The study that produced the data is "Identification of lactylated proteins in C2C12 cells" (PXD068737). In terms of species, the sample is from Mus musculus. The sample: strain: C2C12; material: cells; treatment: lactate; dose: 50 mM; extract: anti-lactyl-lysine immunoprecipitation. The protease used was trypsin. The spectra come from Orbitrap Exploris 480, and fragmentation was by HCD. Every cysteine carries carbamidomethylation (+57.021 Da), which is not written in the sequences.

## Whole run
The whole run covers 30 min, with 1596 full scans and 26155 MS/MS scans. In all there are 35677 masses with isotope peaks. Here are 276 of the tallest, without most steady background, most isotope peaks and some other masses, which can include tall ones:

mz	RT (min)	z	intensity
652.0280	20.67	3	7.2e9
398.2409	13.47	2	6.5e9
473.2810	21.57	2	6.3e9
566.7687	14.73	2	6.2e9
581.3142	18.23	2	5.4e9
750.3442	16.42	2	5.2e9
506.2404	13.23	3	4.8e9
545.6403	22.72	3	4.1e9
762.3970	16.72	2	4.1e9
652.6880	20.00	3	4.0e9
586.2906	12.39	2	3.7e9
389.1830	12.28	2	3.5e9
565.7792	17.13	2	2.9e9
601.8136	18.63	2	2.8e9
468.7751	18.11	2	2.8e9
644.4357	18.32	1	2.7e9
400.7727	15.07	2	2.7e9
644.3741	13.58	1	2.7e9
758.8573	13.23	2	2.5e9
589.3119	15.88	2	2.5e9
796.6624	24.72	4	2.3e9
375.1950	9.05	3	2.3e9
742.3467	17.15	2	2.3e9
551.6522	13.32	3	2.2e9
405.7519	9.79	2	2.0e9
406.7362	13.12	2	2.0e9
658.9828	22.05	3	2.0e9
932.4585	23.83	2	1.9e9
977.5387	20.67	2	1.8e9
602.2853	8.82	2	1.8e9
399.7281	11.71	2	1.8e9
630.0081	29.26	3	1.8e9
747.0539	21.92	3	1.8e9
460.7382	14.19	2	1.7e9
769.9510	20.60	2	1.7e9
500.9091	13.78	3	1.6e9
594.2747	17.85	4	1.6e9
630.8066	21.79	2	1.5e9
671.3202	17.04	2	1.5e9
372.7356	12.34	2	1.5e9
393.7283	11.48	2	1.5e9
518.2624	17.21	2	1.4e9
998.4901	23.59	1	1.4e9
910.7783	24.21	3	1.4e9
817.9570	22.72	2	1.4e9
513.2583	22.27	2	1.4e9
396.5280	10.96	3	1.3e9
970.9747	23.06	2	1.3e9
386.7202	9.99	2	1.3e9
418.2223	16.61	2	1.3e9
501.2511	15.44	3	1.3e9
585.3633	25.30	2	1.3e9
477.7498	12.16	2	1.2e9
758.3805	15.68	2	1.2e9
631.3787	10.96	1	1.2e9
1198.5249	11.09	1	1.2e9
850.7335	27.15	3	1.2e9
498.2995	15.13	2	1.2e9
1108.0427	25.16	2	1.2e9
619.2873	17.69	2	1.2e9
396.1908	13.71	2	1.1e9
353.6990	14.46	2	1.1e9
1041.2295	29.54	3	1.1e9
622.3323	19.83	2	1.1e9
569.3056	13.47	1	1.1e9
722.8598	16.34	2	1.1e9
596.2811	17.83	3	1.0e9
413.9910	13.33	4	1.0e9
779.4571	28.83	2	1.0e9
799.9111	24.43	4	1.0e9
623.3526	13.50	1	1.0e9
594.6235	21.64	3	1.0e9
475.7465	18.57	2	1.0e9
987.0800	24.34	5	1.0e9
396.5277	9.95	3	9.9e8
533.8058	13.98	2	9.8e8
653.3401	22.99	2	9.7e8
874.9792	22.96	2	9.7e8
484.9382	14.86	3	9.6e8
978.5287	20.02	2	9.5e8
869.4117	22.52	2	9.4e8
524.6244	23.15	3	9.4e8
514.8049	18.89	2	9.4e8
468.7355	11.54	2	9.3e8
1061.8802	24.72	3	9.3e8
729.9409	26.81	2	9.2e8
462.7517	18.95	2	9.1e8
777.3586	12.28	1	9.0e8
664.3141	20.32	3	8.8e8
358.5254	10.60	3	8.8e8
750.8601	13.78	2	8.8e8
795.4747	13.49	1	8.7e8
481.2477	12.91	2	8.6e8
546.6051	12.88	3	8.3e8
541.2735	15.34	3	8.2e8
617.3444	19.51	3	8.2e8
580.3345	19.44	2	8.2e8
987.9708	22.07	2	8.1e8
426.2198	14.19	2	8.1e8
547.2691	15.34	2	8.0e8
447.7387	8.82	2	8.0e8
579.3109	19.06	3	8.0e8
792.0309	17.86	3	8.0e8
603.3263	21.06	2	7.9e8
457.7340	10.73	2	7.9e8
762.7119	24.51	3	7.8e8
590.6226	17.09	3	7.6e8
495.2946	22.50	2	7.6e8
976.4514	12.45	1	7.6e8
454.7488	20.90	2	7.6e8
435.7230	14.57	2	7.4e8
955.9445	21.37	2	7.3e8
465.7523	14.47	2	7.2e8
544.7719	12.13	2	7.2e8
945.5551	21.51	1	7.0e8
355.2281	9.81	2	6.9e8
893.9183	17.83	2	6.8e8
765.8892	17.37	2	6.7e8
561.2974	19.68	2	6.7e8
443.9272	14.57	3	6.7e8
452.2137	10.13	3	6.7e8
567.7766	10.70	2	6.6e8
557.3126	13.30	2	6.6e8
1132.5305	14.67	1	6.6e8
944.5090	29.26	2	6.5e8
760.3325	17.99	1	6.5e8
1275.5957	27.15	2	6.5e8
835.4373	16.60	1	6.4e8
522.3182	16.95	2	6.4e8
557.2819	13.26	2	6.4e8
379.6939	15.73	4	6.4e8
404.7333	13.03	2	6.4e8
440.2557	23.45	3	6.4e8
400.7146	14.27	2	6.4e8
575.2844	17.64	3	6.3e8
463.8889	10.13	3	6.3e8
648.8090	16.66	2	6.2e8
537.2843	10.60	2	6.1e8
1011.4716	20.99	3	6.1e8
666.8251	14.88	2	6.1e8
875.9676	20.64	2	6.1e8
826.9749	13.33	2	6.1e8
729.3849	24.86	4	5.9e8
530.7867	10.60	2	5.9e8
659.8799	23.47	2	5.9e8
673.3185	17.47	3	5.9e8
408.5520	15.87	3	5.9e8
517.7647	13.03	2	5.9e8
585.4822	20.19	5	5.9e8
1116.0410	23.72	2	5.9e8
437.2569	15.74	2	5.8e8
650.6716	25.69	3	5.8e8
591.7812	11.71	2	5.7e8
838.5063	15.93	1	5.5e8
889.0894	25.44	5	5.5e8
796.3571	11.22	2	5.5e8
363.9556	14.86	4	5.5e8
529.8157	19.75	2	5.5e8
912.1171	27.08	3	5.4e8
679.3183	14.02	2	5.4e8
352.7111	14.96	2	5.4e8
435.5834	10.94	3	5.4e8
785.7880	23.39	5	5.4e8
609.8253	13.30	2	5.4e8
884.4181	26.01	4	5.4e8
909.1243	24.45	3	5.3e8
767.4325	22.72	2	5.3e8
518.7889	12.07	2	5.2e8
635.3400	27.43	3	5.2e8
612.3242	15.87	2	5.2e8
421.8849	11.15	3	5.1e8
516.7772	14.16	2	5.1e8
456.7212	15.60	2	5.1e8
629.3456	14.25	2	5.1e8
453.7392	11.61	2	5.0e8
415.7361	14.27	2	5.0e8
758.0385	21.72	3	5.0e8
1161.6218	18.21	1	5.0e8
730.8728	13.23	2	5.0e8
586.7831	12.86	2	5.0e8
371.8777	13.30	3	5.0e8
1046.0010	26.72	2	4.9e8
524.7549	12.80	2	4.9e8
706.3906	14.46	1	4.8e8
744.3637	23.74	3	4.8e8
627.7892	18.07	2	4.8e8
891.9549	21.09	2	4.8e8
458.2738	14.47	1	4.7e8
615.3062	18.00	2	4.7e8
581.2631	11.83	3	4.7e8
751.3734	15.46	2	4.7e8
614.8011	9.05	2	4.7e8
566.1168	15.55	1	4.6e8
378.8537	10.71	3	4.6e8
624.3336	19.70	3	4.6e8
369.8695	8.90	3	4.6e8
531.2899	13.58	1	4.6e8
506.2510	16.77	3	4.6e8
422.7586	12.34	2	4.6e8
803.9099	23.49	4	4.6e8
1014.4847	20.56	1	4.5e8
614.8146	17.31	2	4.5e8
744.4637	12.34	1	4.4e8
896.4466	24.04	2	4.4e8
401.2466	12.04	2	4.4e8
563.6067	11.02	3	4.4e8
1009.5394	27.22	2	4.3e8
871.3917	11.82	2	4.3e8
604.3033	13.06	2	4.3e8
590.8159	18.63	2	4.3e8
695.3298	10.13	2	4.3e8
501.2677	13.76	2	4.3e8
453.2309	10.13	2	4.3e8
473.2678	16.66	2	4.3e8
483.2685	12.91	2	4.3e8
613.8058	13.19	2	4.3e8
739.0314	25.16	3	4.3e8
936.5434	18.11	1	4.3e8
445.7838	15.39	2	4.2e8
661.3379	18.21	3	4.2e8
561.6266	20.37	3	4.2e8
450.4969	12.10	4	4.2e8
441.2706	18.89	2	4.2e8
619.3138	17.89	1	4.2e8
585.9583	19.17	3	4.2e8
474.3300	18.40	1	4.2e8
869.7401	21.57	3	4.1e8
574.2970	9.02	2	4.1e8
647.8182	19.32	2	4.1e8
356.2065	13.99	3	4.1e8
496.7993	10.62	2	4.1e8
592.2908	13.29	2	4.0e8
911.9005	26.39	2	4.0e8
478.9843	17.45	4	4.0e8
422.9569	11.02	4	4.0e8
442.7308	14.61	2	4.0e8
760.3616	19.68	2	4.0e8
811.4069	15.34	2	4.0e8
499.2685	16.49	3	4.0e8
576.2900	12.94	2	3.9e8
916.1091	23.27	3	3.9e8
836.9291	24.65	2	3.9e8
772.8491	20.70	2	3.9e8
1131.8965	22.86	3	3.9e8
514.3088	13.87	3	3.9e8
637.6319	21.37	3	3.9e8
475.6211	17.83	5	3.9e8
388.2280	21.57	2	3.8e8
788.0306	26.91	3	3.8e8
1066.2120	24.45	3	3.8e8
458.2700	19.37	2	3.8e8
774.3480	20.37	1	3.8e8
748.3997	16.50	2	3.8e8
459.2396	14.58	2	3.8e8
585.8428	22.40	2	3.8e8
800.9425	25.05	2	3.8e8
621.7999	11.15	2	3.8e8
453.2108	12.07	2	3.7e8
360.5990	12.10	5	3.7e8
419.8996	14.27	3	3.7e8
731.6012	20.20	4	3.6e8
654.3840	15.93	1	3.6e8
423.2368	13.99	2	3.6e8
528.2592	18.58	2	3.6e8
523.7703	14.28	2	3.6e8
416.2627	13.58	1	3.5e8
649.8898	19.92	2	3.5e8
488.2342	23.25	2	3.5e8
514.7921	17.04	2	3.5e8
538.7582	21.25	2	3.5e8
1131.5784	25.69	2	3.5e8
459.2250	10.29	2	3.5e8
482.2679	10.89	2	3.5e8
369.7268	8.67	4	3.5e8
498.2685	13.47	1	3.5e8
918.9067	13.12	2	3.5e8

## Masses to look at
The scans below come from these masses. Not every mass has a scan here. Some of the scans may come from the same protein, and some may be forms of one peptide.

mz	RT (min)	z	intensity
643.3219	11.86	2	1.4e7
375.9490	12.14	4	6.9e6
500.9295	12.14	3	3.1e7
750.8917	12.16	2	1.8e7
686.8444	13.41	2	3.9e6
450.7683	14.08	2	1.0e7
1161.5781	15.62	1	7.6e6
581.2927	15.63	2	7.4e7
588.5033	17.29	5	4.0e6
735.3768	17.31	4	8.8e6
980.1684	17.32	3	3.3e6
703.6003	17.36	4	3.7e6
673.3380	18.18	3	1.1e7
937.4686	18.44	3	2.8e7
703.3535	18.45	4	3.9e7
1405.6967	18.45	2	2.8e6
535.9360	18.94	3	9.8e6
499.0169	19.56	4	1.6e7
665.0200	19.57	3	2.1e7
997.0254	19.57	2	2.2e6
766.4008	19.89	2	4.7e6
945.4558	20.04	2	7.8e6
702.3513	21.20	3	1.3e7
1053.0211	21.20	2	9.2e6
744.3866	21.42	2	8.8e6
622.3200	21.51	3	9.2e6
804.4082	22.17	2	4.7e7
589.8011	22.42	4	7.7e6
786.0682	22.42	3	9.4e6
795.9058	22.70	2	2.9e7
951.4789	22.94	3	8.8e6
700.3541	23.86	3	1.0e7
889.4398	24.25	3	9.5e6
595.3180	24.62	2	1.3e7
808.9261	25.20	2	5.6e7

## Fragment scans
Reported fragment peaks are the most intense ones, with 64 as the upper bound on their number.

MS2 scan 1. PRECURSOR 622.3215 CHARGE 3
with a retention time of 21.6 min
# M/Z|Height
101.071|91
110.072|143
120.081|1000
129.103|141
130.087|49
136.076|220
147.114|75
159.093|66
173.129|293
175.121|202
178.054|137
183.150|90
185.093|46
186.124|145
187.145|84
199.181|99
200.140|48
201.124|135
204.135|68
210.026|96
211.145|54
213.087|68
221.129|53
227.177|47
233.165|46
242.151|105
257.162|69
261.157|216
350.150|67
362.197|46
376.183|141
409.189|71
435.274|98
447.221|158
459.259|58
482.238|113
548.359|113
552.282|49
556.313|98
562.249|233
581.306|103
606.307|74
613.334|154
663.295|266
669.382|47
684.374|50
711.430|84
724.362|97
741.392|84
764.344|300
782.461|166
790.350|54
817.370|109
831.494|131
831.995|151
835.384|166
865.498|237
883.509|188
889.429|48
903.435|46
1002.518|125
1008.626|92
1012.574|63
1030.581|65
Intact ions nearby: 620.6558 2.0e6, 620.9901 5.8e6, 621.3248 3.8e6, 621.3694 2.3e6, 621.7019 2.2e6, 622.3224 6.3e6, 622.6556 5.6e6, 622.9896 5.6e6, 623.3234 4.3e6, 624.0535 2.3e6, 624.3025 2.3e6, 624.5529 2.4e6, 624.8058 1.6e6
Candidates:
1) LLAHLYATFATTDADGGK, secure, 99%
Protein: Myosin-3 (Myh3, P13541)
Peak identities: immonium H = 110.072 | immonium F = 120.081 | y1-18 = 129.103 | y1-17 = 130.087 | immonium Y = 136.076 | y1 = 147.114 | y2-18 = 186.124 | a2 = 199.181 | y2 = 204.135 | b2 = 227.177 | y3 = 261.157 | y4 = 376.183 | y9-18(2+) = 409.189 | b4 = 435.274 | y5 = 447.221 | b5 = 548.359 | y6 = 562.249 | y7 = 663.295 | b6 = 711.430 | y8 = 764.344 | b7 = 782.461 | y9-18 = 817.370 | y9 = 835.384 | b8-18 = 865.498 | b8 = 883.509 | b9-18 = 1012.574 | b9 = 1030.581
Another precursor seems to contribute: TVLQRPLSLIQGPPGTGK (3+, m/z 621.37): b2 = 201.124 | y5 = 459.259 | y6 = 556.313 | y7 = 613.334 | y8 = 741.392 | b9 = 1008.626

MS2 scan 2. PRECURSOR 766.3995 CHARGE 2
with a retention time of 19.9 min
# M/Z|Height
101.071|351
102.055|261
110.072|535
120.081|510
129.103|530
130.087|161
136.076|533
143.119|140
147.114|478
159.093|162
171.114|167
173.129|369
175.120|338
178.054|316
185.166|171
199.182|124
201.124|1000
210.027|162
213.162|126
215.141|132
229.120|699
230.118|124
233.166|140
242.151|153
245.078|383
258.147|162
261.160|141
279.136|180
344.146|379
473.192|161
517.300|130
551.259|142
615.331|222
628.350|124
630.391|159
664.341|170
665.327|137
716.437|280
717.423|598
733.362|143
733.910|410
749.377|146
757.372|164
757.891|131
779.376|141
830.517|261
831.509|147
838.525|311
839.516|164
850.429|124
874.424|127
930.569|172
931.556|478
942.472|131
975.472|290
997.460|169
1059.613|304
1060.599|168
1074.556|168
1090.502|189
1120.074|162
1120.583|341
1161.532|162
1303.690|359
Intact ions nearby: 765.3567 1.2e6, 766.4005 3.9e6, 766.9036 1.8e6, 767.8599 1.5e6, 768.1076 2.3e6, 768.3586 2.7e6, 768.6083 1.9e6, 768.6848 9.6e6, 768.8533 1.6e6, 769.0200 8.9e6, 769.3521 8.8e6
Candidates:
1) VEDEQTLSLQLQ(deam)K, favoured, 65%
2) VEDEQTLSLQ(deam)LQK, outside chance, 35%
Protein: Myosin-3 (Myh3, P13541)
Peak identities (best match): immonium Q = 101.071 | immonium E = 102.055 | y1-18 = 129.103 | y1-17 = 130.087 | y1 = 147.114 | a2 = 201.124 | b2 = 229.120 | y2-18 = 258.147 | b3 = 344.146 | b4 = 473.192 | y4 = 517.300 | y5 = 630.391 | y6 = 717.423 | precursor-17(2+) = 757.891 | y7 = 830.517 | y8 = 931.556 | y9 = 1059.613 | y11 = 1303.690

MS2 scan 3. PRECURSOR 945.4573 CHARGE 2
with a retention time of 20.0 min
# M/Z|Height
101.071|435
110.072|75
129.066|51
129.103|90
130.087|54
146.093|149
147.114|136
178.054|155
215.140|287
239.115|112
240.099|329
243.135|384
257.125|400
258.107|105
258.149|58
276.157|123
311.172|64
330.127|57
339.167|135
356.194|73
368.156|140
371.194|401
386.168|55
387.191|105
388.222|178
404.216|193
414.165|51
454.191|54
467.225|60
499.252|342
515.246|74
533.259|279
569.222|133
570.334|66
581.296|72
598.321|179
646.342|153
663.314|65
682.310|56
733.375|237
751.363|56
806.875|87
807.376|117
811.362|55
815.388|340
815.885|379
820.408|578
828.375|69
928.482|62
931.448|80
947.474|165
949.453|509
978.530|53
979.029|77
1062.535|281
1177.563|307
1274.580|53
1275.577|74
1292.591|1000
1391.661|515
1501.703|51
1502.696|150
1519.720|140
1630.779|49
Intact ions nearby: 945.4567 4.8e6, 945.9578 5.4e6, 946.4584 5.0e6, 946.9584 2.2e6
Candidates:
1) LEQQVDDLESSLEQEK, secure, 99%
Protein: Myosin-3 (Myh3, P13541)
Peak identities: immonium Q = 101.071 | y1-18 = 129.103 | y1-17 = 130.087 | y1 = 147.114 | a2 = 215.140 | b2 = 243.135 | int. QQ = 257.125 | y2-18 = 258.149 | y2 = 276.157 | int. QQV = 356.194 | int. EQQ-18 = 368.156 | b3 = 371.194 | int. EQQ = 386.168 | y3-17 = 387.191 | y3 = 404.216 | b4 = 499.252 | y4-18 = 515.246 | y4 = 533.259 | b5-17 = 581.296 | b5 = 598.321 | y5 = 646.342 | y6 = 733.375 | y13-18(2+) = 751.363 | y14-18(2+) = 815.388 | y14-17(2+) = 815.885 | y7 = 820.408 | b7 = 828.375 | y8-18 = 931.448 | y8 = 949.453 | y9 = 1062.535 | y10 = 1177.563 | y11-18 = 1274.580 | y11-18 13C = 1275.577 | y11 = 1292.591 | y12 = 1391.661 | y13-18 = 1501.703 | y13-17 = 1502.696 | y13 = 1519.720

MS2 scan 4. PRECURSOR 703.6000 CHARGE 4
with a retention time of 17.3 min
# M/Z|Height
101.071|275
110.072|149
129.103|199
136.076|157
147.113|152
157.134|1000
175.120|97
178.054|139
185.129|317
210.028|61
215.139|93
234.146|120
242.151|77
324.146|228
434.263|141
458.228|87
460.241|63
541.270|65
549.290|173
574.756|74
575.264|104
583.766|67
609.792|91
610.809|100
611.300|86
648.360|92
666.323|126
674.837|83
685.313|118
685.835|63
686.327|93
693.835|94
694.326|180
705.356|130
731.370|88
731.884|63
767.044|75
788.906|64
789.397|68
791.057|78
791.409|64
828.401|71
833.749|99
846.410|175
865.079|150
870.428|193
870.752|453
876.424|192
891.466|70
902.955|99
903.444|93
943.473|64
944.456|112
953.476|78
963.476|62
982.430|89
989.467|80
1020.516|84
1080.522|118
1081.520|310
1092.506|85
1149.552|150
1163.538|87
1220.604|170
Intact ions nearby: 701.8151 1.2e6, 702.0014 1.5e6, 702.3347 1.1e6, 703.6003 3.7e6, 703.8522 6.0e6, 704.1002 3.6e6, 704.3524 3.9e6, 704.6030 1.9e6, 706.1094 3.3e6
Candidates:
1) ALQEAHQQTLDDLQAEEDKVN(deam)SLSK, secure, 99%
Protein: Myosin-3 (Myh3, P13541)
Peak identities: immonium Q = 101.071 | immonium H = 110.072 | y1-18 = 129.103 | y1 = 147.113 | a2 = 157.134 | b2 = 185.129 | int. TL = 215.139 | y2 = 234.146 | int. LQ = 242.151 | y4 = 434.263 | int. QTLD = 458.228 | y5 = 549.290 | b11-17(2+) = 609.792 | y11(2+) = 610.809 | y6 = 648.360 | y12-17(2+) = 666.323 | y12(2+) = 674.837 | y24(4+) = 685.835 | y13(2+) = 731.370 | y20(3+) = 767.044 | y22(3+) = 833.749 | y15(2+) = 846.410 | y23(3+) = 876.424 | y8 = 891.466 | y16(2+) = 902.955 | y17-18(2+) = 944.456 | y17(2+) = 953.476 | b9-18 = 989.467 | y9 = 1020.516 | y19(2+) = 1081.520 | y10 = 1149.552 | y11 = 1220.604

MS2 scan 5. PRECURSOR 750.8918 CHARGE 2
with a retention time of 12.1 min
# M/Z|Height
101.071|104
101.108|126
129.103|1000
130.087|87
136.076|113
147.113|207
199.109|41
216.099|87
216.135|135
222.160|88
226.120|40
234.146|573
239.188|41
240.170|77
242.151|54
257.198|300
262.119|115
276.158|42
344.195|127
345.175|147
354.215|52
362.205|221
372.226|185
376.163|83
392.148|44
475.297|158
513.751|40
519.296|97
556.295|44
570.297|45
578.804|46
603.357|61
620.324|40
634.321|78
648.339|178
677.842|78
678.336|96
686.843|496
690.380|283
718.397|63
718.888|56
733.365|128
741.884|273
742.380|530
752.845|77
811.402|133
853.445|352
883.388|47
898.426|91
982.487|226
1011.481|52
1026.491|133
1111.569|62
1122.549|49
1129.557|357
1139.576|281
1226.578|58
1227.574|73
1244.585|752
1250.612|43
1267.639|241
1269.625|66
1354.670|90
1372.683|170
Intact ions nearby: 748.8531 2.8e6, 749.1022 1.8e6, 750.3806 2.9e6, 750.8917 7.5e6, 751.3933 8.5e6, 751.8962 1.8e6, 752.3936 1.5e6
Candidates:
1) KKDFEYSQLQSK, secure, 99%
Protein: Myosin-3 (Myh3, P13541)
Peak identities: immonium Q = 101.071 | a1 = 101.108 | y1-18 = 129.103 | y1-17 = 130.087 | immonium Y = 136.076 | y1 = 147.113 | int. SQ = 216.099 | y2-18 = 216.135 | y2 = 234.146 | b2-18 = 239.188 | b2-17 = 240.170 | int. QL = 242.151 | b2 = 257.198 | y3-18 = 344.195 | y3-17 = 345.175 | b3-18 = 354.215 | y3 = 362.205 | b3 = 372.226 | int. DFE = 392.148 | b8(2+) = 513.751 | b4 = 519.296 | b9(2+) = 570.297 | b10(2+) = 634.321 | b5 = 648.339 | b11(2+) = 677.842 | y11-17(2+) = 678.336 | y11(2+) = 686.843 | y6 = 690.380 | precursor-18(2+) = 741.884 | precursor-17(2+) = 742.380 | b6 = 811.402 | y7 = 853.445 | b7 = 898.426 | y8 = 982.487 | b8 = 1026.491 | b9-17 = 1122.549 | y9 = 1129.557 | b9 = 1139.576 | y10-18 = 1226.578 | y10-18 13C = 1227.574 | y10 = 1244.585 | b10-17 = 1250.612 | b10 = 1267.639 | b11 = 1354.670 | y11 = 1372.683

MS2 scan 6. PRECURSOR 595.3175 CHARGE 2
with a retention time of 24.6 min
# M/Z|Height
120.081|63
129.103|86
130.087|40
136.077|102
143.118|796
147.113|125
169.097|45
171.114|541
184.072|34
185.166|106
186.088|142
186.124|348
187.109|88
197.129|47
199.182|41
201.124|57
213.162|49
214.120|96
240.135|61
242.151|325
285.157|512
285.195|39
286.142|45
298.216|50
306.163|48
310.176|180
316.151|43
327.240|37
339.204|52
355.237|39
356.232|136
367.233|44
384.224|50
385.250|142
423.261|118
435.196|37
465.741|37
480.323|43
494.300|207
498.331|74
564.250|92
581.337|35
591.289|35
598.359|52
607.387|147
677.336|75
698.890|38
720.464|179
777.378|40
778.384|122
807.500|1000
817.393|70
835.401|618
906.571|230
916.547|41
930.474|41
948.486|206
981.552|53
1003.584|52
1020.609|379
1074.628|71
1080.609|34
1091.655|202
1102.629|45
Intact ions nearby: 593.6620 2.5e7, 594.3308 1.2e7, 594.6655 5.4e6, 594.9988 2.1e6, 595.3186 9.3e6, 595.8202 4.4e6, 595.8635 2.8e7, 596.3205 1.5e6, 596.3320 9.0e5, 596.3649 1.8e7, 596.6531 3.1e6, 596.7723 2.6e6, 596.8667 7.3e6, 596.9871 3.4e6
Candidates:
1) AGLLGTLEEMR, secure, 99%
Protein: Myosin-3 (Myh3, P13541) (or a close relative)
Peak identities: b3 = 242.151 | y2 = 306.163 | a4 = 327.240 | b4 = 355.237 | y8-18(2+) = 465.741 | y4 = 564.250 | y5 = 677.336 | y6 = 778.384 | y7-18 = 817.393 | y7 = 835.401 | y8-18 = 930.474 | y8 = 948.486
Another precursor seems to contribute: VANVSLLALYK (2+, m/z 595.86): y1 = 147.113 | b2 = 171.114 | b3 = 285.157 | y3 = 423.261 | y4 = 494.300 | y5 = 607.387 | y7 = 807.500 | y8 = 906.571 | y10 = 1091.655

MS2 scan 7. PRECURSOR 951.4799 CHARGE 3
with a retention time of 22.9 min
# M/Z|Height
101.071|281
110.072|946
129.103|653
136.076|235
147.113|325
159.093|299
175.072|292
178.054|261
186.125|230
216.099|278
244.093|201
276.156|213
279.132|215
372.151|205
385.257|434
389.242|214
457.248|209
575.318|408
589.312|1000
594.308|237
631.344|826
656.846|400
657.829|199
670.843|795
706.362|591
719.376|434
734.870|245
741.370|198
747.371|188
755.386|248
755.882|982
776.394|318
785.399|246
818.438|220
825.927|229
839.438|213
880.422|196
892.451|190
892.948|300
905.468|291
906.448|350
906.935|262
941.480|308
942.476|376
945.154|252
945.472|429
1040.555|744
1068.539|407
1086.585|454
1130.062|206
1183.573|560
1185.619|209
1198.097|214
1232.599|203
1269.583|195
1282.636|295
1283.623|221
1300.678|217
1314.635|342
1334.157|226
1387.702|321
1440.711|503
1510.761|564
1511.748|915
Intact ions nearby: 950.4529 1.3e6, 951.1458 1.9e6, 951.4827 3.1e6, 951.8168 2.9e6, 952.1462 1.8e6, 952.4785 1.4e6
Candidates:
1) GKAEAHFSLVHYAGTVDYSVSGWLEK picked at isotope +1, secure, 99%
Protein: Myosin-3 (Myh3, P13541)
Peak identities: immonium H = 110.072 | y1-18 = 129.103 | immonium Y = 136.076 | y1 = 147.113 | immonium W = 159.093 | b2 = 186.125 | y2 = 276.156 | y3 = 389.242 | b5 = 457.248 | y4 = 575.318 | b11(2+) = 589.312 | b6 = 594.308 | b12(2+) = 670.843 | b13(2+) = 706.362 | y6 = 719.376 | b14(2+) = 734.870 | b7 = 741.370 | y14-18(2+) = 747.371 | b15-18(2+) = 776.394 | b15(2+) = 785.399 | y7 = 818.438 | b16-18(2+) = 825.927 | b17(2+) = 892.451 | b17(2+) 13C = 892.948 | y8 = 905.468 | y16(2+) = 906.448 | b9 = 941.480 | b9 13C = 942.476 | precursor-18(3+) = 945.154 | precursor-17(3+) = 945.472 | b10 = 1040.555 | y9 = 1068.539 | b22-18(2+) = 1130.062 | y10 = 1183.573 | y21(2+) = 1198.097 | y11 = 1282.636 | y13 = 1440.711 | y14 = 1511.748

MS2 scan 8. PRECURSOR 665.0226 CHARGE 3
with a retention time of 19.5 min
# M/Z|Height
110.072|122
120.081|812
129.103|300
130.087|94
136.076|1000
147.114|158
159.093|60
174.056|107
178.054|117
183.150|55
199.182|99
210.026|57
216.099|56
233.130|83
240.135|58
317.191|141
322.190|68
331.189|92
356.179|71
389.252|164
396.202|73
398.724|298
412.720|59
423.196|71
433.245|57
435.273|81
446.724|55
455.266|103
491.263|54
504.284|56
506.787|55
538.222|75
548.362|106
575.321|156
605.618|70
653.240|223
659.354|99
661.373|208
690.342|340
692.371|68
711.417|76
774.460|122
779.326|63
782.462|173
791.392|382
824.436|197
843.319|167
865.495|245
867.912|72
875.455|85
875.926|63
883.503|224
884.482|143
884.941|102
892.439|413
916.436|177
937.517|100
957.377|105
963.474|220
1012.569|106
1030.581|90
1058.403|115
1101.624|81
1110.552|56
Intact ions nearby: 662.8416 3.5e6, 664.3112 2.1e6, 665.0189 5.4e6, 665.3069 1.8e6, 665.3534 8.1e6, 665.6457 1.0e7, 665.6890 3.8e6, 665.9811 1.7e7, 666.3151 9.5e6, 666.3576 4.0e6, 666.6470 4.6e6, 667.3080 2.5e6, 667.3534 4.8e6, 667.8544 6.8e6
Against scan 1, this peptide measures about 128.10 Da heavier. Recurring here: scan 1's b4, b5, b6, b7, b8, b9 and y1. Shifted by that mass: scan 1's y3 to 389.252 (y4 here), y4 to 504.284 (y5 here), y5 to 575.321 (y6 here), y6 to 690.342 (y7 here), y7 to 791.392 (y8 here).
Candidates:
1) LLAHLYATFATTDADGGKK, secure, 99%
Protein: Myosin-3 (Myh3, P13541)
Peak identities: immonium H = 110.072 | immonium F = 120.081 | y1-18 = 129.103 | y1-17 = 130.087 | immonium Y = 136.076 | y1 = 147.114 | a2 = 199.182 | int. LAH = 322.190 | y4 = 389.252 | y8(2+) = 396.202 | b8-18(2+) = 433.245 | b4 = 435.273 | y9(2+) = 446.724 | y5 = 504.284 | b9-18(2+) = 506.787 | b5 = 548.362 | y6 = 575.321 | precursor-17(3+) = 659.354 | y7 = 690.342 | b6 = 711.417 | b7 = 782.462 | y8 = 791.392 | b8-18 = 865.495 | b8 = 883.503 | y9 = 892.439 | y10 = 963.474 | b9-18 = 1012.569 | b9 = 1030.581 | b10 = 1101.624 | y11 = 1110.552

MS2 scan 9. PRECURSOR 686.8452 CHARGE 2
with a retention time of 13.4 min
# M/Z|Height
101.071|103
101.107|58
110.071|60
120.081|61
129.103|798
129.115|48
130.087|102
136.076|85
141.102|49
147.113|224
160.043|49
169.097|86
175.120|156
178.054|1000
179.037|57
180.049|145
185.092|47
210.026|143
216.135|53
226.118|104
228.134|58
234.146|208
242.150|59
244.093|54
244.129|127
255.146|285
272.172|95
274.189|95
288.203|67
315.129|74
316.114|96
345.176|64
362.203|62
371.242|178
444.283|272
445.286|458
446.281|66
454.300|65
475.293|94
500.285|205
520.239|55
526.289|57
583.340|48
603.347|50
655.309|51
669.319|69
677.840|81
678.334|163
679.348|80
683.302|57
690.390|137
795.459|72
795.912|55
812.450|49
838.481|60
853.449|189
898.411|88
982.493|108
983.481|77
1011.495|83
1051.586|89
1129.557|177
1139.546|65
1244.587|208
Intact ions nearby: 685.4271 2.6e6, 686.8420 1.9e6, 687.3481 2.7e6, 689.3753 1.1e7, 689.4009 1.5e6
Compared with scan 5, the neutral mass is about 128.09 Da lighter. Shared peaks include scan 5's y1, y2, y3, y6, y7, y8, y9 and y10. Shifted by that mass: that scan's b3 to 244.129 (b2 here), b5 to 520.239 (b4 here), b6 to 683.302 (b5 here), b8 to 898.411 (b7 here), b9 to 1011.495 (b8 here).
Candidates:
1) KDFEYSQLQSK, secure, 99%
Protein: Myosin-3 (Myh3, P13541)
Peak identities: immonium Q = 101.071 | a1 = 101.107 | immonium F = 120.081 | y1-18 = 129.103 | y1-17 = 130.087 | immonium Y = 136.076 | y1 = 147.113 | a2 = 216.135 | b2-18 = 226.118 | y2 = 234.146 | b2 = 244.129 | y3-17 = 345.176 | y3 = 362.203 | y4 = 475.293 | b4 = 520.239 | y5 = 603.347 | a5 = 655.309 | precursor-18(2+) = 677.840 | precursor-17(2+) = 678.334 | b5 = 683.302 | y6 = 690.390 | y7 = 853.449 | b7 = 898.411 | y8 = 982.493 | b8 = 1011.495 | y9 = 1129.557 | b9 = 1139.546 | y10 = 1244.587

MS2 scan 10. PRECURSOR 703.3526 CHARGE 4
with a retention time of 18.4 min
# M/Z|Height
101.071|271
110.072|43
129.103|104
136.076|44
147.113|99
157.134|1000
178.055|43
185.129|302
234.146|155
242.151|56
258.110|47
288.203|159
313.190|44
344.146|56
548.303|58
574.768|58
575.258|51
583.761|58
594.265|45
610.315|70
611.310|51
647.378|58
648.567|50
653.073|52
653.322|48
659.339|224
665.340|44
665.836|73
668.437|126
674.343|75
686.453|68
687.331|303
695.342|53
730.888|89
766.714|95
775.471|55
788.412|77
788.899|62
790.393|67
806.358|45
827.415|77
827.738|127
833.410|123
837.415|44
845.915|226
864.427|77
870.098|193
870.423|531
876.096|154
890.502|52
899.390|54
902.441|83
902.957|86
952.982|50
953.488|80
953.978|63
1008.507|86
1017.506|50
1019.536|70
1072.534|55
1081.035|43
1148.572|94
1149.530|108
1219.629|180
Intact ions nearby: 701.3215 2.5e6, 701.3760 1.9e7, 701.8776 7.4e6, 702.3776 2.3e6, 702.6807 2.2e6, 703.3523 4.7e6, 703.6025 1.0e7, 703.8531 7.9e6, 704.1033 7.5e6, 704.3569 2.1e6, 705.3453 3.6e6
Against scan 4, the neutral mass is about 0.99 Da lighter. Shared peaks include scan 4's b2, y1 and y2. Moved by the same mass: that scan's y5 to 548.303, y6 to 647.378, y9 to 1019.536, y10 to 1148.572, y11 to 1219.629.
Candidates:
1) ALQEAHQQTLDDLQAEEDKVNSLSK, secure, 99%
Protein: Myosin-3 (Myh3, P13541)
Peak identities: immonium Q = 101.071 | immonium H = 110.072 | y1-18 = 129.103 | y1 = 147.113 | a2 = 157.134 | b2 = 185.129 | y2 = 234.146 | int. LQ = 242.151 | int. QE = 258.110 | b3 = 313.190 | int. LDD = 344.146 | y5 = 548.303 | y11(2+) = 610.315 | y6 = 647.378 | y12-18(2+) = 665.340 | y12-17(2+) = 665.836 | y12(2+) = 674.343 | y13(2+) = 730.888 | y20(3+) = 766.714 | y7 = 775.471 | y14(2+) = 788.412 | y21(3+) = 790.393 | y22(3+) = 833.410 | y15(2+) = 845.915 | y23(3+) = 876.096 | y8 = 890.502 | y17(2+) = 952.982 | y17(2+) 13C = 953.488 | y18-17(2+) = 1008.507 | y9 = 1019.536 | y19-17(2+) = 1072.534 | y19(2+) = 1081.035 | y10 = 1148.572 | y11 = 1219.629

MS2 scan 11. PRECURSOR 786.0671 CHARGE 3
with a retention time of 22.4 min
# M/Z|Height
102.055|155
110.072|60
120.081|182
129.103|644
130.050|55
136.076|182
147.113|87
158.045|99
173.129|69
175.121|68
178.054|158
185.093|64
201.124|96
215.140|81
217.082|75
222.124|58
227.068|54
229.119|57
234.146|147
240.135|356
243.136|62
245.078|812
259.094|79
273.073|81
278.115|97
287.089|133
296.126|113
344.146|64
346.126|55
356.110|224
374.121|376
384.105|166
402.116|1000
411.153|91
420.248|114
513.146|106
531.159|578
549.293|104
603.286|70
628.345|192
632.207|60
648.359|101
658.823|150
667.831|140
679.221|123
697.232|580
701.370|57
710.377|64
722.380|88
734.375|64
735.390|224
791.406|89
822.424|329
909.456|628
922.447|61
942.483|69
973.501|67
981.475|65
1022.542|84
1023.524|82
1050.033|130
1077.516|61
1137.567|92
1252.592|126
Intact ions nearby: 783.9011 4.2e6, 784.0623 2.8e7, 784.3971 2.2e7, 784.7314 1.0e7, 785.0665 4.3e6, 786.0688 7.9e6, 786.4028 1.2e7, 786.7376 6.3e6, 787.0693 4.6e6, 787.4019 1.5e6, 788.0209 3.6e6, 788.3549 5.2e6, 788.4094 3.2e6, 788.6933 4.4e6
Candidates:
1) EKSEFKLEIDDLSSSVESVSK, secure, 99%
Protein: Myosin-3 (Myh3, P13541)
Peak identities: a1 = 102.055 | immonium F = 120.081 | y1-18 = 129.103 | y1 = 147.113 | y2 = 234.146 | b2-18 = 240.135 | int. IDD = 344.146 | y4 = 420.248 | y5 = 549.293 | y6 = 648.359 | b11-18(2+) = 658.823 | b11(2+) = 667.831 | y7 = 735.390 | y8 = 822.424 | y9 = 909.456 | b8-18 = 973.501 | y10 = 1022.542 | y19(2+) = 1050.033 | y11 = 1137.567 | y12 = 1252.592

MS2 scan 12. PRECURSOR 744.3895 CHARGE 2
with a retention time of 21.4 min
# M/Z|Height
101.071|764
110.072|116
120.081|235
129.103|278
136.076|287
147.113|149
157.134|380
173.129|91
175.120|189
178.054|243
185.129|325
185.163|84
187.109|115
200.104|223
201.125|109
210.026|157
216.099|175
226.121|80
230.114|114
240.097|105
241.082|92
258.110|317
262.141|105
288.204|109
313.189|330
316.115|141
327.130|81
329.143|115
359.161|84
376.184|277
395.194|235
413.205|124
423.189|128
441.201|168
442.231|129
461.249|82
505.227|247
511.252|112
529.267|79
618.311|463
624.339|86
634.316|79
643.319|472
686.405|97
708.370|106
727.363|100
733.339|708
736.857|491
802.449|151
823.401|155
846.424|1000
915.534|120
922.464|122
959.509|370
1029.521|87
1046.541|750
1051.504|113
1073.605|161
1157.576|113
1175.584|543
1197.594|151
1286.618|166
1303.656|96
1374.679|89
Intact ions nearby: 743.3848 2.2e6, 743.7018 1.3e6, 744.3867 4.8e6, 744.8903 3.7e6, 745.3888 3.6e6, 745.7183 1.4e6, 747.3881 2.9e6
Candidates:
1) LAQESILDLENDK, secure, 99%
Protein: Myosin-3 (Myh3, P13541)
Peak identities: immonium Q = 101.071 | y1-18 = 129.103 | y1 = 147.113 | a2 = 157.134 | int. SI-28 = 173.129 | b2 = 185.129 | int. AQ = 200.104 | int. SI = 201.125 | int. QE-28 = 230.114 | int. QE-18 = 240.097 | int. QE = 258.110 | y2 = 262.141 | b3 = 313.189 | y3-17 = 359.161 | y3 = 376.184 | b4 = 442.231 | y4 = 505.227 | b5-18 = 511.252 | b5 = 529.267 | y5 = 618.311 | b6-18 = 624.339 | y11-18(2+) = 643.319 | y6 = 733.339 | y7 = 846.424 | y8 = 959.509 | y9-17 = 1029.521 | y9 = 1046.541 | y10-18 = 1157.576 | y10 = 1175.584 | y11-17 = 1286.618 | y12 = 1374.679

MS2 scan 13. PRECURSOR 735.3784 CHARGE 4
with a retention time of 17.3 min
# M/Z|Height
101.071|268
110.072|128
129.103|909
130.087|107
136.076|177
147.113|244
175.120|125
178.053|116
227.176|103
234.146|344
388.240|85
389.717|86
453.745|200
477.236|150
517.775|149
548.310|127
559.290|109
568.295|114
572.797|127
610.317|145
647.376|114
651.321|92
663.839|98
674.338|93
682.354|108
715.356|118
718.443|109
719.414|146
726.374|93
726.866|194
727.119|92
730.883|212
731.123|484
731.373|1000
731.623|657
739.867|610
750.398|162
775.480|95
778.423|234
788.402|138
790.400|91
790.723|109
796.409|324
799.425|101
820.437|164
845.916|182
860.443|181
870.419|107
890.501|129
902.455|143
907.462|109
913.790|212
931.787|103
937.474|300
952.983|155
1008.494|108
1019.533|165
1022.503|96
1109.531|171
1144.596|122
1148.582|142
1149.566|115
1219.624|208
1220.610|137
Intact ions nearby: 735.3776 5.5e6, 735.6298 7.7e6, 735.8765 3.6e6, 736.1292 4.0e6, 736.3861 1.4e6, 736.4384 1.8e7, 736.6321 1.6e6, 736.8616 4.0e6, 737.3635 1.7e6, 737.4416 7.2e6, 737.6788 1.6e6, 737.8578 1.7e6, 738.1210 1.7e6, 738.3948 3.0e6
Against scan 10, this peptide measures about 128.10 Da heavier. Recurring here: scan 10's y11, y11(2+), y12(2+), y13(2+), y14(2+), y15(2+), y17(2+) and y21(3+).
Candidates:
1) KALQEAHQQTLDDLQAEEDKVNSLSK, secure, 99%
Protein: Myosin-3 (Myh3, P13541)
Peak identities: immonium Q = 101.071 | immonium H = 110.072 | y1-18 = 129.103 | y1-17 = 130.087 | y1 = 147.113 | y2 = 234.146 | y7(2+) = 388.240 | b7(2+) = 389.717 | b8(2+) = 453.745 | b9(2+) = 517.775 | y5 = 548.310 | b10-18(2+) = 559.290 | b10(2+) = 568.295 | y11(2+) = 610.317 | y6 = 647.376 | y12(2+) = 674.338 | b12(2+) = 682.354 | y13(2+) = 730.883 | precursor-17(4+) = 731.123 | precursor-17(4+) 13C = 731.373 | precursor-17(4+) 13C2 = 731.623 | b13(2+) = 739.867 | y7 = 775.480 | b7 = 778.423 | y14(2+) = 788.402 | y21(3+) = 790.400 | b14(2+) = 796.409 | y15(2+) = 845.916 | b15(2+) = 860.443 | y8 = 890.501 | y16(2+) = 902.455 | y24(3+) = 913.790 | y25(3+) = 937.474 | y17(2+) = 952.983 | y18-17(2+) = 1008.494 | y9 = 1019.533 | y10 = 1148.582 | y20(2+) = 1149.566 | y11 = 1219.624

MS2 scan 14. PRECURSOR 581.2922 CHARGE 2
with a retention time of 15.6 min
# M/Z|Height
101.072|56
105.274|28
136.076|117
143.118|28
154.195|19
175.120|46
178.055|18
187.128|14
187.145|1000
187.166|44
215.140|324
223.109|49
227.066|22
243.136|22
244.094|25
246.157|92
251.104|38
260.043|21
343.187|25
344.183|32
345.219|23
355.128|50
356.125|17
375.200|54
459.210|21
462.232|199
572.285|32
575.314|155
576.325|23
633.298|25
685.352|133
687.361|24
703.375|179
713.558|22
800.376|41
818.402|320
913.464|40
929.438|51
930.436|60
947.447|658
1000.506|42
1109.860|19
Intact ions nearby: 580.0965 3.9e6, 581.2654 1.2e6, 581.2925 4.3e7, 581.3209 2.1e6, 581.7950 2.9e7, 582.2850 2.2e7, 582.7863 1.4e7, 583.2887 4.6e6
Candidates:
1) TLEDQLSEAR, secure, 99%
Protein: Myosin-3 (Myh3, P13541)
Peak identities: immonium Q = 101.072 | y1 = 175.120 | a2 = 187.145 | b2 = 215.140 | int. LE = 243.136 | int. DQ = 244.094 | y2 = 246.157 | y6-18(2+) = 343.187 | b3 = 344.183 | y3 = 375.200 | b4 = 459.210 | y4 = 462.232 | precursor-18(2+) = 572.285 | y5 = 575.314 | y6 = 703.375 | y7 = 818.402 | y8-18 = 929.438 | y8 = 947.447

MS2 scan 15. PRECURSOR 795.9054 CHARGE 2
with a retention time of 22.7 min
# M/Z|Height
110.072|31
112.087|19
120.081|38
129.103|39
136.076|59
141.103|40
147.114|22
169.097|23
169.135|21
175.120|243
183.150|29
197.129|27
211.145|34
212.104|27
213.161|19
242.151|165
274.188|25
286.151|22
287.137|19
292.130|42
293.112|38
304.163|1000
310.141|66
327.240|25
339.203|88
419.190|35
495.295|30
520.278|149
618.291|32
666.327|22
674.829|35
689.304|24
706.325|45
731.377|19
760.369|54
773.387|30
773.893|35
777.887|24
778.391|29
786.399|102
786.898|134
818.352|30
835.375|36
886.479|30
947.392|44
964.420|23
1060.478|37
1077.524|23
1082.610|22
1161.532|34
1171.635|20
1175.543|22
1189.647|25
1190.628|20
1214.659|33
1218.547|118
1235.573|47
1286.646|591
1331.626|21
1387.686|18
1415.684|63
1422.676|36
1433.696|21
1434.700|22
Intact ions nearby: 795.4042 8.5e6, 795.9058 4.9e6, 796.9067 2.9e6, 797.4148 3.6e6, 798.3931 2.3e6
Candidates:
1) AGLLGTLEEMRDER picked at isotope +1, secure, 99%
Protein: Myosin-3 (Myh3, P13541)
Peak identities: immonium R-17 = 112.087 | y1 = 175.120 | b3 = 242.151 | y2-18 = 286.151 | y2-17 = 287.137 | y2 = 304.163 | y3 = 419.190 | b6-18 = 495.295 | y10(2+) = 618.291 | y11(2+) = 674.829 | y5-17 = 689.304 | y12(2+) = 731.377 | precursor-18(2+) = 786.399 | precursor-17(2+) = 786.898 | y6-17 = 818.352 | y6 = 835.375 | y7-17 = 947.392 | y7 = 964.420 | y8-17 = 1060.478 | y9-17 = 1161.532 | y10-17 = 1218.547 | y10 = 1235.573 | b12 = 1286.646 | y11-17 = 1331.626 | a13 = 1387.686 | b13 = 1415.684

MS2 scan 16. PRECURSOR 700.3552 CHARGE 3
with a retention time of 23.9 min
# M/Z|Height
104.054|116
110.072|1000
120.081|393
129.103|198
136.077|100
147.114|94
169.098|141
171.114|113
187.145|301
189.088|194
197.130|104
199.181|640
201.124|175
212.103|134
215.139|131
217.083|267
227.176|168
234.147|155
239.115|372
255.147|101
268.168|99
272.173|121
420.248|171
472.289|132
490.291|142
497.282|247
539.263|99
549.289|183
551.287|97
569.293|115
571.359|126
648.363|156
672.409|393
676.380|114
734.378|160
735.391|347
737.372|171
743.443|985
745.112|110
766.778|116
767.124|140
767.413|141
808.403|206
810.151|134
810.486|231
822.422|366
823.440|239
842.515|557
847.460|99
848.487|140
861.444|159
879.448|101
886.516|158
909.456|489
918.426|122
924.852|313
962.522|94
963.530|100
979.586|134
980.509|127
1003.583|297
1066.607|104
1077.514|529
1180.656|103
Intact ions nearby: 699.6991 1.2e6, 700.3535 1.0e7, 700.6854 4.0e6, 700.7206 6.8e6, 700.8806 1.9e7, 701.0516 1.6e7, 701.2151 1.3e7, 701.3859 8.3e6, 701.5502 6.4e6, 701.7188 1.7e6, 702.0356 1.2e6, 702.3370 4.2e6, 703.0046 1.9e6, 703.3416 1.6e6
Compared with scan 11, the neutral mass is about 257.14 Da lighter. The peaks in common include that scan's y1, y2, y4, y5, y6, y7, y8 and y9. Moved by the same mass, divided by the ion's charge: scan 11's b11(2+) to 539.263 (b9(2+) here).
Candidates:
1) SEFKLEIDDLSSSVESVSK, secure, 99%
Protein: Myosin-3 (Myh3, P13541)
Peak identities: immonium F = 120.081 | y1-18 = 129.103 | y1 = 147.114 | a2 = 189.088 | b2 = 217.083 | y2 = 234.147 | y4 = 420.248 | b9(2+) = 539.263 | y5 = 549.289 | y11(2+) = 569.293 | y6 = 648.363 | b6 = 734.378 | y7 = 735.391 | y8 = 822.422 | b7 = 847.460 | y9 = 909.456 | b9 = 1077.514

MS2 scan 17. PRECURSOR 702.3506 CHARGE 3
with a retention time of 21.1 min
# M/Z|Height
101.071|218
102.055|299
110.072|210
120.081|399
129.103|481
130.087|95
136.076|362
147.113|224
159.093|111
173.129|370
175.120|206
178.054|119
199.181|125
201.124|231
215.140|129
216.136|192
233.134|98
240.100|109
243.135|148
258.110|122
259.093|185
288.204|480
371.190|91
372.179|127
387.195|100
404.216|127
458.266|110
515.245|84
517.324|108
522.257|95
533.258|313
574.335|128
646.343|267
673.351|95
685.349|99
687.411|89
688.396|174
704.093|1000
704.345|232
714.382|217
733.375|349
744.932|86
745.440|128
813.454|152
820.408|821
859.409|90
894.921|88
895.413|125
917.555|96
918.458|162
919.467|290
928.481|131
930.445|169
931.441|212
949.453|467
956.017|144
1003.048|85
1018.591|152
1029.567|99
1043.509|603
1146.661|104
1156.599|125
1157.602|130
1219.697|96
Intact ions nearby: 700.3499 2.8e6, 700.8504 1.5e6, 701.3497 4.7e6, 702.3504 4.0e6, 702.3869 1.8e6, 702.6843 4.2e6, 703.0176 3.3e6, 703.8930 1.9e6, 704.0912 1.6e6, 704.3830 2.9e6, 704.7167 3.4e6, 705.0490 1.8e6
Against scan 3, the neutral mass is about 215.13 Da heavier. Shared peaks include that scan's y1, y3, y4, y5, y6, y7 and y8. Shifted by that mass: scan 3's b2 to 458.266 (b4 here), b4 to 714.382 (b6 here), b5 to 813.454 (b7 here), b7 to 1043.509 (b9 here).
Candidates:
1) SKLEQQVDDLESSLEQEK, secure, 99%
Protein: Myosin-3 (Myh3, P13541)
Peak identities: immonium Q = 101.071 | immonium E = 102.055 | y1-18 = 129.103 | y1-17 = 130.087 | y1 = 147.113 | b2 = 216.136 | y3-17 = 387.195 | y3 = 404.216 | b4 = 458.266 | y4-18 = 515.245 | b9(2+) = 522.257 | y4 = 533.258 | y5 = 646.343 | b6 = 714.382 | y6 = 733.375 | b7 = 813.454 | y7 = 820.408 | b8 = 928.481 | y8-18 = 931.441 | y8 = 949.453 | b9 = 1043.509 | b10 = 1156.599 | b10 13C = 1157.602

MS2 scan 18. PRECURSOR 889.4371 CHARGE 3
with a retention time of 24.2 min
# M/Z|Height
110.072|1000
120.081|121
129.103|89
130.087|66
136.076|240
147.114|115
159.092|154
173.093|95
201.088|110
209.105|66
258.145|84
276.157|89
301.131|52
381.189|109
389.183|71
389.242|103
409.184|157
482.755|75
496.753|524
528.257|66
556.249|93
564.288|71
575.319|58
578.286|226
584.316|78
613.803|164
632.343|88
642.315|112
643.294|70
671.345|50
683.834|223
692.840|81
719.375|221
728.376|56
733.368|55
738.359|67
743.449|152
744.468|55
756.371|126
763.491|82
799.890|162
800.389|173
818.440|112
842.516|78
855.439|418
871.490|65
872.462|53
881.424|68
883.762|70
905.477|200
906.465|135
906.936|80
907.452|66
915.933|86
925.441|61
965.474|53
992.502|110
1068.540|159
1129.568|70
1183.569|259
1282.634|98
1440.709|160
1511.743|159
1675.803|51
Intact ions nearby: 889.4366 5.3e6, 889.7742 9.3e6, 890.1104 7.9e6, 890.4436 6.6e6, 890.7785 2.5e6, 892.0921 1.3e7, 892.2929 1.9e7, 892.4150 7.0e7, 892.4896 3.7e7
Candidates:
1) AEAHFSLVHYAGTVDYSVSGWLEK, secure, 99%
Protein: Myosin-3 (Myh3, P13541)
Peak identities: immonium H = 110.072 | immonium F = 120.081 | y1-18 = 129.103 | y1-17 = 130.087 | immonium Y = 136.076 | y1 = 147.114 | immonium W = 159.092 | a2 = 173.093 | b2 = 201.088 | int. AH = 209.105 | y2-18 = 258.145 | y2 = 276.157 | int. HY = 301.131 | a4 = 381.189 | y3 = 389.242 | b4 = 409.184 | b9(2+) = 496.753 | a5 = 528.257 | b5 = 556.249 | y4 = 575.319 | b10(2+) = 578.286 | b11(2+) = 613.803 | y5 = 632.343 | b12(2+) = 642.315 | b13-18(2+) = 683.834 | b13(2+) = 692.840 | y6 = 719.375 | a7 = 728.376 | b14-18(2+) = 733.368 | b7-18 = 738.359 | b7 = 756.371 | b15(2+) = 799.890 | b15(2+) 13C = 800.389 | y7 = 818.440 | b8 = 855.439 | b16(2+) = 881.424 | precursor-17(3+) = 883.762 | y8 = 905.477 | b17-18(2+) = 915.933 | b18-18(2+) = 965.474 | b9 = 992.502 | y9 = 1068.540 | y20(2+) = 1129.568 | y10 = 1183.569 | y11 = 1282.634 | y13 = 1440.709 | y14 = 1511.743

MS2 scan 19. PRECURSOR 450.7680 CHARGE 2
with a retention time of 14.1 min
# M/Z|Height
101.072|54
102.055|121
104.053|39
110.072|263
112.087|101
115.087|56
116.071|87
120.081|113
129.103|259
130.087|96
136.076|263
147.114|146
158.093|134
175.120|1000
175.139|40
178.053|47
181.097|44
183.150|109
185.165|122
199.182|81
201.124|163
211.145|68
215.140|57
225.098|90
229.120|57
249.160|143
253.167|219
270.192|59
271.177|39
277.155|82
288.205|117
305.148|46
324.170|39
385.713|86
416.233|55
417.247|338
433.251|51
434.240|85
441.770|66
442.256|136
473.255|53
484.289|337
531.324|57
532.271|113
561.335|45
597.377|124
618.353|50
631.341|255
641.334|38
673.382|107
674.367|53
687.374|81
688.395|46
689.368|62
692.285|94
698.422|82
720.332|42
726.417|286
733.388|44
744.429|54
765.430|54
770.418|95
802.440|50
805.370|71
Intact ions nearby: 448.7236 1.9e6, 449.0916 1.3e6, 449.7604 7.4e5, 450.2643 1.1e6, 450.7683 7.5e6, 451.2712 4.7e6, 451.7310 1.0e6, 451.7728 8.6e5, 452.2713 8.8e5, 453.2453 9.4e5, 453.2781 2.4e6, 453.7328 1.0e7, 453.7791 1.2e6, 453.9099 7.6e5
Candidates:
1) LRVDLER, secure, 99%
Protein: Myosin-3 (Myh3, P13541)
Peak identities: immonium E = 102.055 | immonium R-17 = 112.087 | y1-17 = 158.093 | y1 = 175.120 | int. DL-28 = 201.124 | int. DL = 229.120 | b2-17 = 253.167 | b2 = 270.192 | y6-17(2+) = 385.713 | y3 = 417.247 | precursor-17(2+) = 442.256 | b4 = 484.289 | y4 = 532.271 | b5 = 597.377 | y5 = 631.341 | a6 = 698.422 | b6 = 726.417 | y6-17 = 770.418

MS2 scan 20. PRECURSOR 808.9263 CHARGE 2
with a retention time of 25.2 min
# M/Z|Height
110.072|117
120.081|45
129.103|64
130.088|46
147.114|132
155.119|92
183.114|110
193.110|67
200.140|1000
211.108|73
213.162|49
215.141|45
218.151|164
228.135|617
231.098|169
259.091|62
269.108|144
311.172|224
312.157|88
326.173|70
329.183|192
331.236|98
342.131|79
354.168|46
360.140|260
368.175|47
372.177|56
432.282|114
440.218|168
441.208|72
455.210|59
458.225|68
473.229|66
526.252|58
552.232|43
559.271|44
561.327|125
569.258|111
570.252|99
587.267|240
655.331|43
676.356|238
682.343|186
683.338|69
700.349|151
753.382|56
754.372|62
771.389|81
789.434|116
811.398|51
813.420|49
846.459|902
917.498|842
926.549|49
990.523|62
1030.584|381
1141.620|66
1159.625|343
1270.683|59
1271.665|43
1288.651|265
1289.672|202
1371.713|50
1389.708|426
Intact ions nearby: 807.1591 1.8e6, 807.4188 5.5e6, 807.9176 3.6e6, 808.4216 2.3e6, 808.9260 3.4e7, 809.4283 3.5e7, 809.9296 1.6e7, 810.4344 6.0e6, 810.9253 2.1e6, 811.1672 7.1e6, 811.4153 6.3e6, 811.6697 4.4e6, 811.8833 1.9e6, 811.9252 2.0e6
Candidates:
1) NLTEELAGLDETIAK, secure, 99%
Protein: Myosin-3 (Myh3, P13541)
Peak identities: y1-18 = 129.103 | y1-17 = 130.088 | y1 = 147.114 | a2 = 200.140 | b2-17 = 211.108 | int. LT = 215.141 | y2 = 218.151 | b2 = 228.135 | int. TE = 231.098 | b3-18 = 311.172 | b3-17 = 312.157 | b3 = 329.183 | y3 = 331.236 | int. TEE-18 = 342.131 | int. EEL-18 = 354.168 | int. TEE = 360.140 | int. EEL = 372.177 | y4 = 432.282 | b4-18 = 440.218 | b4 = 458.225 | int. LTEE = 473.229 | a5 = 559.271 | y5 = 561.327 | b5-18 = 569.258 | b5 = 587.267 | y6 = 676.356 | b6-18 = 682.343 | b6 = 700.349 | b7-18 = 753.382 | b7-17 = 754.372 | b7 = 771.389 | y7 = 789.434 | y8 = 846.459 | y9 = 917.498 | y10 = 1030.584 | y11-18 = 1141.620 | y11 = 1159.625 | y12 = 1288.651 | y13-18 = 1371.713 | y13 = 1389.708

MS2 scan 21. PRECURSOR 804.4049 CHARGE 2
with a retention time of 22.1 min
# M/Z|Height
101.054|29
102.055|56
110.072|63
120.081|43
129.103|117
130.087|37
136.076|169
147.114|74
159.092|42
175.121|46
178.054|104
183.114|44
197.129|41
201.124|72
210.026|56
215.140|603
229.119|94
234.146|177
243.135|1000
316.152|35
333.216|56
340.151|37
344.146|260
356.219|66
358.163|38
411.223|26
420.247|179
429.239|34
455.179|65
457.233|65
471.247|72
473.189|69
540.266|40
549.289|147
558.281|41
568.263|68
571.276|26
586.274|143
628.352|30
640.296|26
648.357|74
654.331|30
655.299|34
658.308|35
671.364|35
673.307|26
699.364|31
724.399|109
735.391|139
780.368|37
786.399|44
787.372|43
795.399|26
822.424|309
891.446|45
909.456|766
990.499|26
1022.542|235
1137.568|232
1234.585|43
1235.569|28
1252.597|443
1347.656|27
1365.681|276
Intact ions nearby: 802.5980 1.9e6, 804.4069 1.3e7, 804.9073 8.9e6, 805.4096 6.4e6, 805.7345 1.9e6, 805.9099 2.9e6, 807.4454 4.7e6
Compared with scan 16, this peptide measures about 491.25 Da lighter. Shared peaks include scan 16's y1, y2, y4, y5, y6, y7, y8 and y9. Shifted by that mass: that scan's b6 to 243.135 (b2 here), b7 to 356.219 (b3 here), b9 to 586.274 (b5 here).
Candidates:
1) LEIDDLSSSVESVSK, secure, 99%
Protein: Myosin-3 (Myh3, P13541)
Peak identities: immonium E = 102.055 | y1-18 = 129.103 | y1-17 = 130.087 | y1 = 147.114 | int. LS-18 = 183.114 | int. LS = 201.124 | a2 = 215.140 | int. ID = 229.119 | y2 = 234.146 | b2 = 243.135 | int. DLS = 316.152 | y3 = 333.216 | int. EID-18 = 340.151 | int. IDD = 344.146 | b3 = 356.219 | int. EID = 358.163 | y4 = 420.247 | int. IDDL = 457.233 | b4 = 471.247 | int. EIDD = 473.189 | y5 = 549.289 | a5 = 558.281 | b5-18 = 568.263 | b5 = 586.274 | y6 = 648.357 | a6 = 671.364 | b6 = 699.364 | y7 = 735.391 | precursor-18(2+) = 795.399 | y8 = 822.424 | y9-18 = 891.446 | y9 = 909.456 | y10 = 1022.542 | y11 = 1137.568 | y12-18 = 1234.585 | y12-17 = 1235.569 | y12 = 1252.597 | y13 = 1365.681

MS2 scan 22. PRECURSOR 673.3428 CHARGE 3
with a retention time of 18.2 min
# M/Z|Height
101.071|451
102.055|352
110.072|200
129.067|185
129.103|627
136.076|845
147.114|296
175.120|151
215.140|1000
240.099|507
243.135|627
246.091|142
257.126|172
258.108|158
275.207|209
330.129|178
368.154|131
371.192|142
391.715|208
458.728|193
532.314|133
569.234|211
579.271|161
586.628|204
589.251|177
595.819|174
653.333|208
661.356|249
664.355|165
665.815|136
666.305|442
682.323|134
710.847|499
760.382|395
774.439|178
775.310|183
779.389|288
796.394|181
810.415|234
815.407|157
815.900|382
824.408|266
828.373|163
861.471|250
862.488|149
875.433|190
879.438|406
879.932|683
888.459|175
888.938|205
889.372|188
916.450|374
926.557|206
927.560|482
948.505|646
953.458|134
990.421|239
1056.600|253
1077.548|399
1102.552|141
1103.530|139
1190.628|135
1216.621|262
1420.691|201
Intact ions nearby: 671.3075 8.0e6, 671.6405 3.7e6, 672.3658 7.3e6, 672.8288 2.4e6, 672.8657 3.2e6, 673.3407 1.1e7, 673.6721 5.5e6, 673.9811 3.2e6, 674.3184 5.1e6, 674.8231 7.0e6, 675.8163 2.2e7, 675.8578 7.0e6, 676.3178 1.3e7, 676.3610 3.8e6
Compared with scan 3, this peptide measures about 128.11 Da heavier. Recurring here: scan 3's b2, b3, b7 and y1. Shifted by that mass: that scan's y3 to 532.314 (y4 here), y4 to 661.356 (y5 here), y5 to 774.439 (y6 here), y6 to 861.471 (y7 here), y7 to 948.505 (y8 here).
Candidates:
1) LEQQVDDLESSLEQEKK, probable, 90%
Protein: Myosin-3 (Myh3, P13541)
Peak identities: immonium Q = 101.071 | immonium E = 102.055 | y1-18 = 129.103 | y1 = 147.114 | a2 = 215.140 | int. EQ-18 = 240.099 | b2 = 243.135 | int. QQ = 257.126 | int. EQ = 258.108 | y2 = 275.207 | int. VDD = 330.129 | b3 = 371.192 | y4 = 532.314 | y10(2+) = 595.819 | y11(2+) = 653.333 | y5 = 661.356 | y12(2+) = 710.847 | y13(2+) = 760.382 | y6 = 774.439 | y14-18(2+) = 815.407 | y14-17(2+) = 815.900 | y14(2+) = 824.408 | b7 = 828.373 | y7 = 861.471 | y15-18(2+) = 879.438 | y15-17(2+) = 879.932 | y8 = 948.505 | y9 = 1077.548 | y10 = 1190.628 | y12 = 1420.691

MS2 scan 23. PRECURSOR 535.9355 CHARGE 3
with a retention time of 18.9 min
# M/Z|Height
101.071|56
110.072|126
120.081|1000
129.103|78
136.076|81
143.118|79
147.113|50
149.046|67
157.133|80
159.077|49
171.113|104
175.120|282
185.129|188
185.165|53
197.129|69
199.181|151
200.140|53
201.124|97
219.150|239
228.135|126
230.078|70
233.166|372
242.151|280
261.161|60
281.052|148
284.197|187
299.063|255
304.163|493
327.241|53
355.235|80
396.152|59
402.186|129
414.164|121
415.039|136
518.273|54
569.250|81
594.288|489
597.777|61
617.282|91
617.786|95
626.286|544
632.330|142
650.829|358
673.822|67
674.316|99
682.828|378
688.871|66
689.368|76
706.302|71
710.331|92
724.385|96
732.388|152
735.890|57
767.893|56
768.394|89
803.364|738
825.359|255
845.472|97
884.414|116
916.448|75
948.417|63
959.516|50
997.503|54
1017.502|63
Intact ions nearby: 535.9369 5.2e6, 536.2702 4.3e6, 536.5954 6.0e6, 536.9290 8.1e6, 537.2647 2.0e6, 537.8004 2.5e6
Candidates:
1) AGLLGTLEEM(ox)RDER, probable, 90%
Protein: Myosin-3 (Myh3, P13541)
Peak identities: a2 = 101.071 | y1 = 175.120 | b3 = 242.151 | int. GLL = 284.197 | y2 = 304.163 | a4 = 327.241 | b4 = 355.235 | y10-64(2+) = 594.288 | y9(2+) = 597.777 | y10-18(2+) = 617.282 | y10-18(2+) 13C = 617.786 | y10(2+) = 626.286 | y11-64(2+) = 650.829 | y11-18(2+) = 673.822 | y11-17(2+) = 674.316 | y11(2+) = 682.828
Another precursor seems to contribute: FLNDTTLPHSCFR (3+, m/z 536.59): b2 = 261.161 | y4 = 569.250 | y6 = 803.364 | y7 = 916.448 | y8 = 1017.502

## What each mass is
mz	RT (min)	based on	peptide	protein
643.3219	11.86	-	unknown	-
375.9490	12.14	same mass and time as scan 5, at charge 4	KKDFEYSQLQSK	Myh3
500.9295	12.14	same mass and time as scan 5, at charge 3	KKDFEYSQLQSK	Myh3
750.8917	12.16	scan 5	KKDFEYSQLQSK	Myh3
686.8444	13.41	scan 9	KDFEYSQLQSK	Myh3
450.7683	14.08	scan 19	LRVDLER	Myh3
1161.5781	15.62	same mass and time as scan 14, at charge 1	TLEDQLSEAR	Myh3
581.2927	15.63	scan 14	TLEDQLSEAR	Myh3
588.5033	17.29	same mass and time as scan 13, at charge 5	KALQEAHQQTLDDLQAEEDKVNSLSK	Myh3
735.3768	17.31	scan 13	KALQEAHQQTLDDLQAEEDKVNSLSK	Myh3
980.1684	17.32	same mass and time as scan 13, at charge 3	KALQEAHQQTLDDLQAEEDKVNSLSK	Myh3
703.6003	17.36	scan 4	ALQEAHQQTLDDLQAEEDKVN(deam)SLSK	Myh3
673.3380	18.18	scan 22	LEQQVDDLESSLEQEKK	Myh3
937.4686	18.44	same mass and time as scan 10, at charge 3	ALQEAHQQTLDDLQAEEDKVNSLSK	Myh3
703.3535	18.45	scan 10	ALQEAHQQTLDDLQAEEDKVNSLSK	Myh3
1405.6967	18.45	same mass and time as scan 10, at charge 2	ALQEAHQQTLDDLQAEEDKVNSLSK	Myh3
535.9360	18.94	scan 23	AGLLGTLEEM(ox)RDER	Myh3
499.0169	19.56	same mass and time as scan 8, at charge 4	LLAHLYATFATTDADGGKK	Myh3
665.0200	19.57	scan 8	LLAHLYATFATTDADGGKK	Myh3
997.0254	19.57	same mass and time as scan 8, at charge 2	LLAHLYATFATTDADGGKK	Myh3
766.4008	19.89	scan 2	VEDEQTLSLQLQ(deam)K (site uncertain)	Myh3
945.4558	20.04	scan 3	LEQQVDDLESSLEQEK	Myh3
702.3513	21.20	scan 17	SKLEQQVDDLESSLEQEK	Myh3
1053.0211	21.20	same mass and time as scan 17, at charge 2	SKLEQQVDDLESSLEQEK	Myh3
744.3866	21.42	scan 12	LAQESILDLENDK	Myh3
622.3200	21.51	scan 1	LLAHLYATFATTDADGGK	Myh3
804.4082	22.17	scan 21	LEIDDLSSSVESVSK	Myh3
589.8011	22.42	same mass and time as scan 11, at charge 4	EKSEFKLEIDDLSSSVESVSK	Myh3
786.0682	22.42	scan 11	EKSEFKLEIDDLSSSVESVSK	Myh3
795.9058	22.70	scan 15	AGLLGTLEEMRDER picked at isotope +1	Myh3
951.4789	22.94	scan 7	GKAEAHFSLVHYAGTVDYSVSGWLEK picked at isotope +1	Myh3
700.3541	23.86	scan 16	SEFKLEIDDLSSSVESVSK	Myh3
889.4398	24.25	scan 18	AEAHFSLVHYAGTVDYSVSGWLEK	Myh3
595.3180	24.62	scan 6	AGLLGTLEEMR	Myh3 (or a close relative)
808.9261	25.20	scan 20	NLTEELAGLDETIAK	Myh3

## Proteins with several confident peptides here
- Scans 1, 2, 3, 4, 5, 6, 7, 8, 9, 10, 11, 12, 13, 14, 15, 16, 17, 18, 19, 20, 21, 22 and 23: 21 peptides of Myosin-3 (Myh3, P13541). These scans cover residues 572-597, 617-635, 768-781, 978-992, 998-1023, 1026-1051, 1062-1074, 1083-1107, 1221-1241 and 1252-1261 of its 1940 residues. 1 of the peptides could also come from a close relative.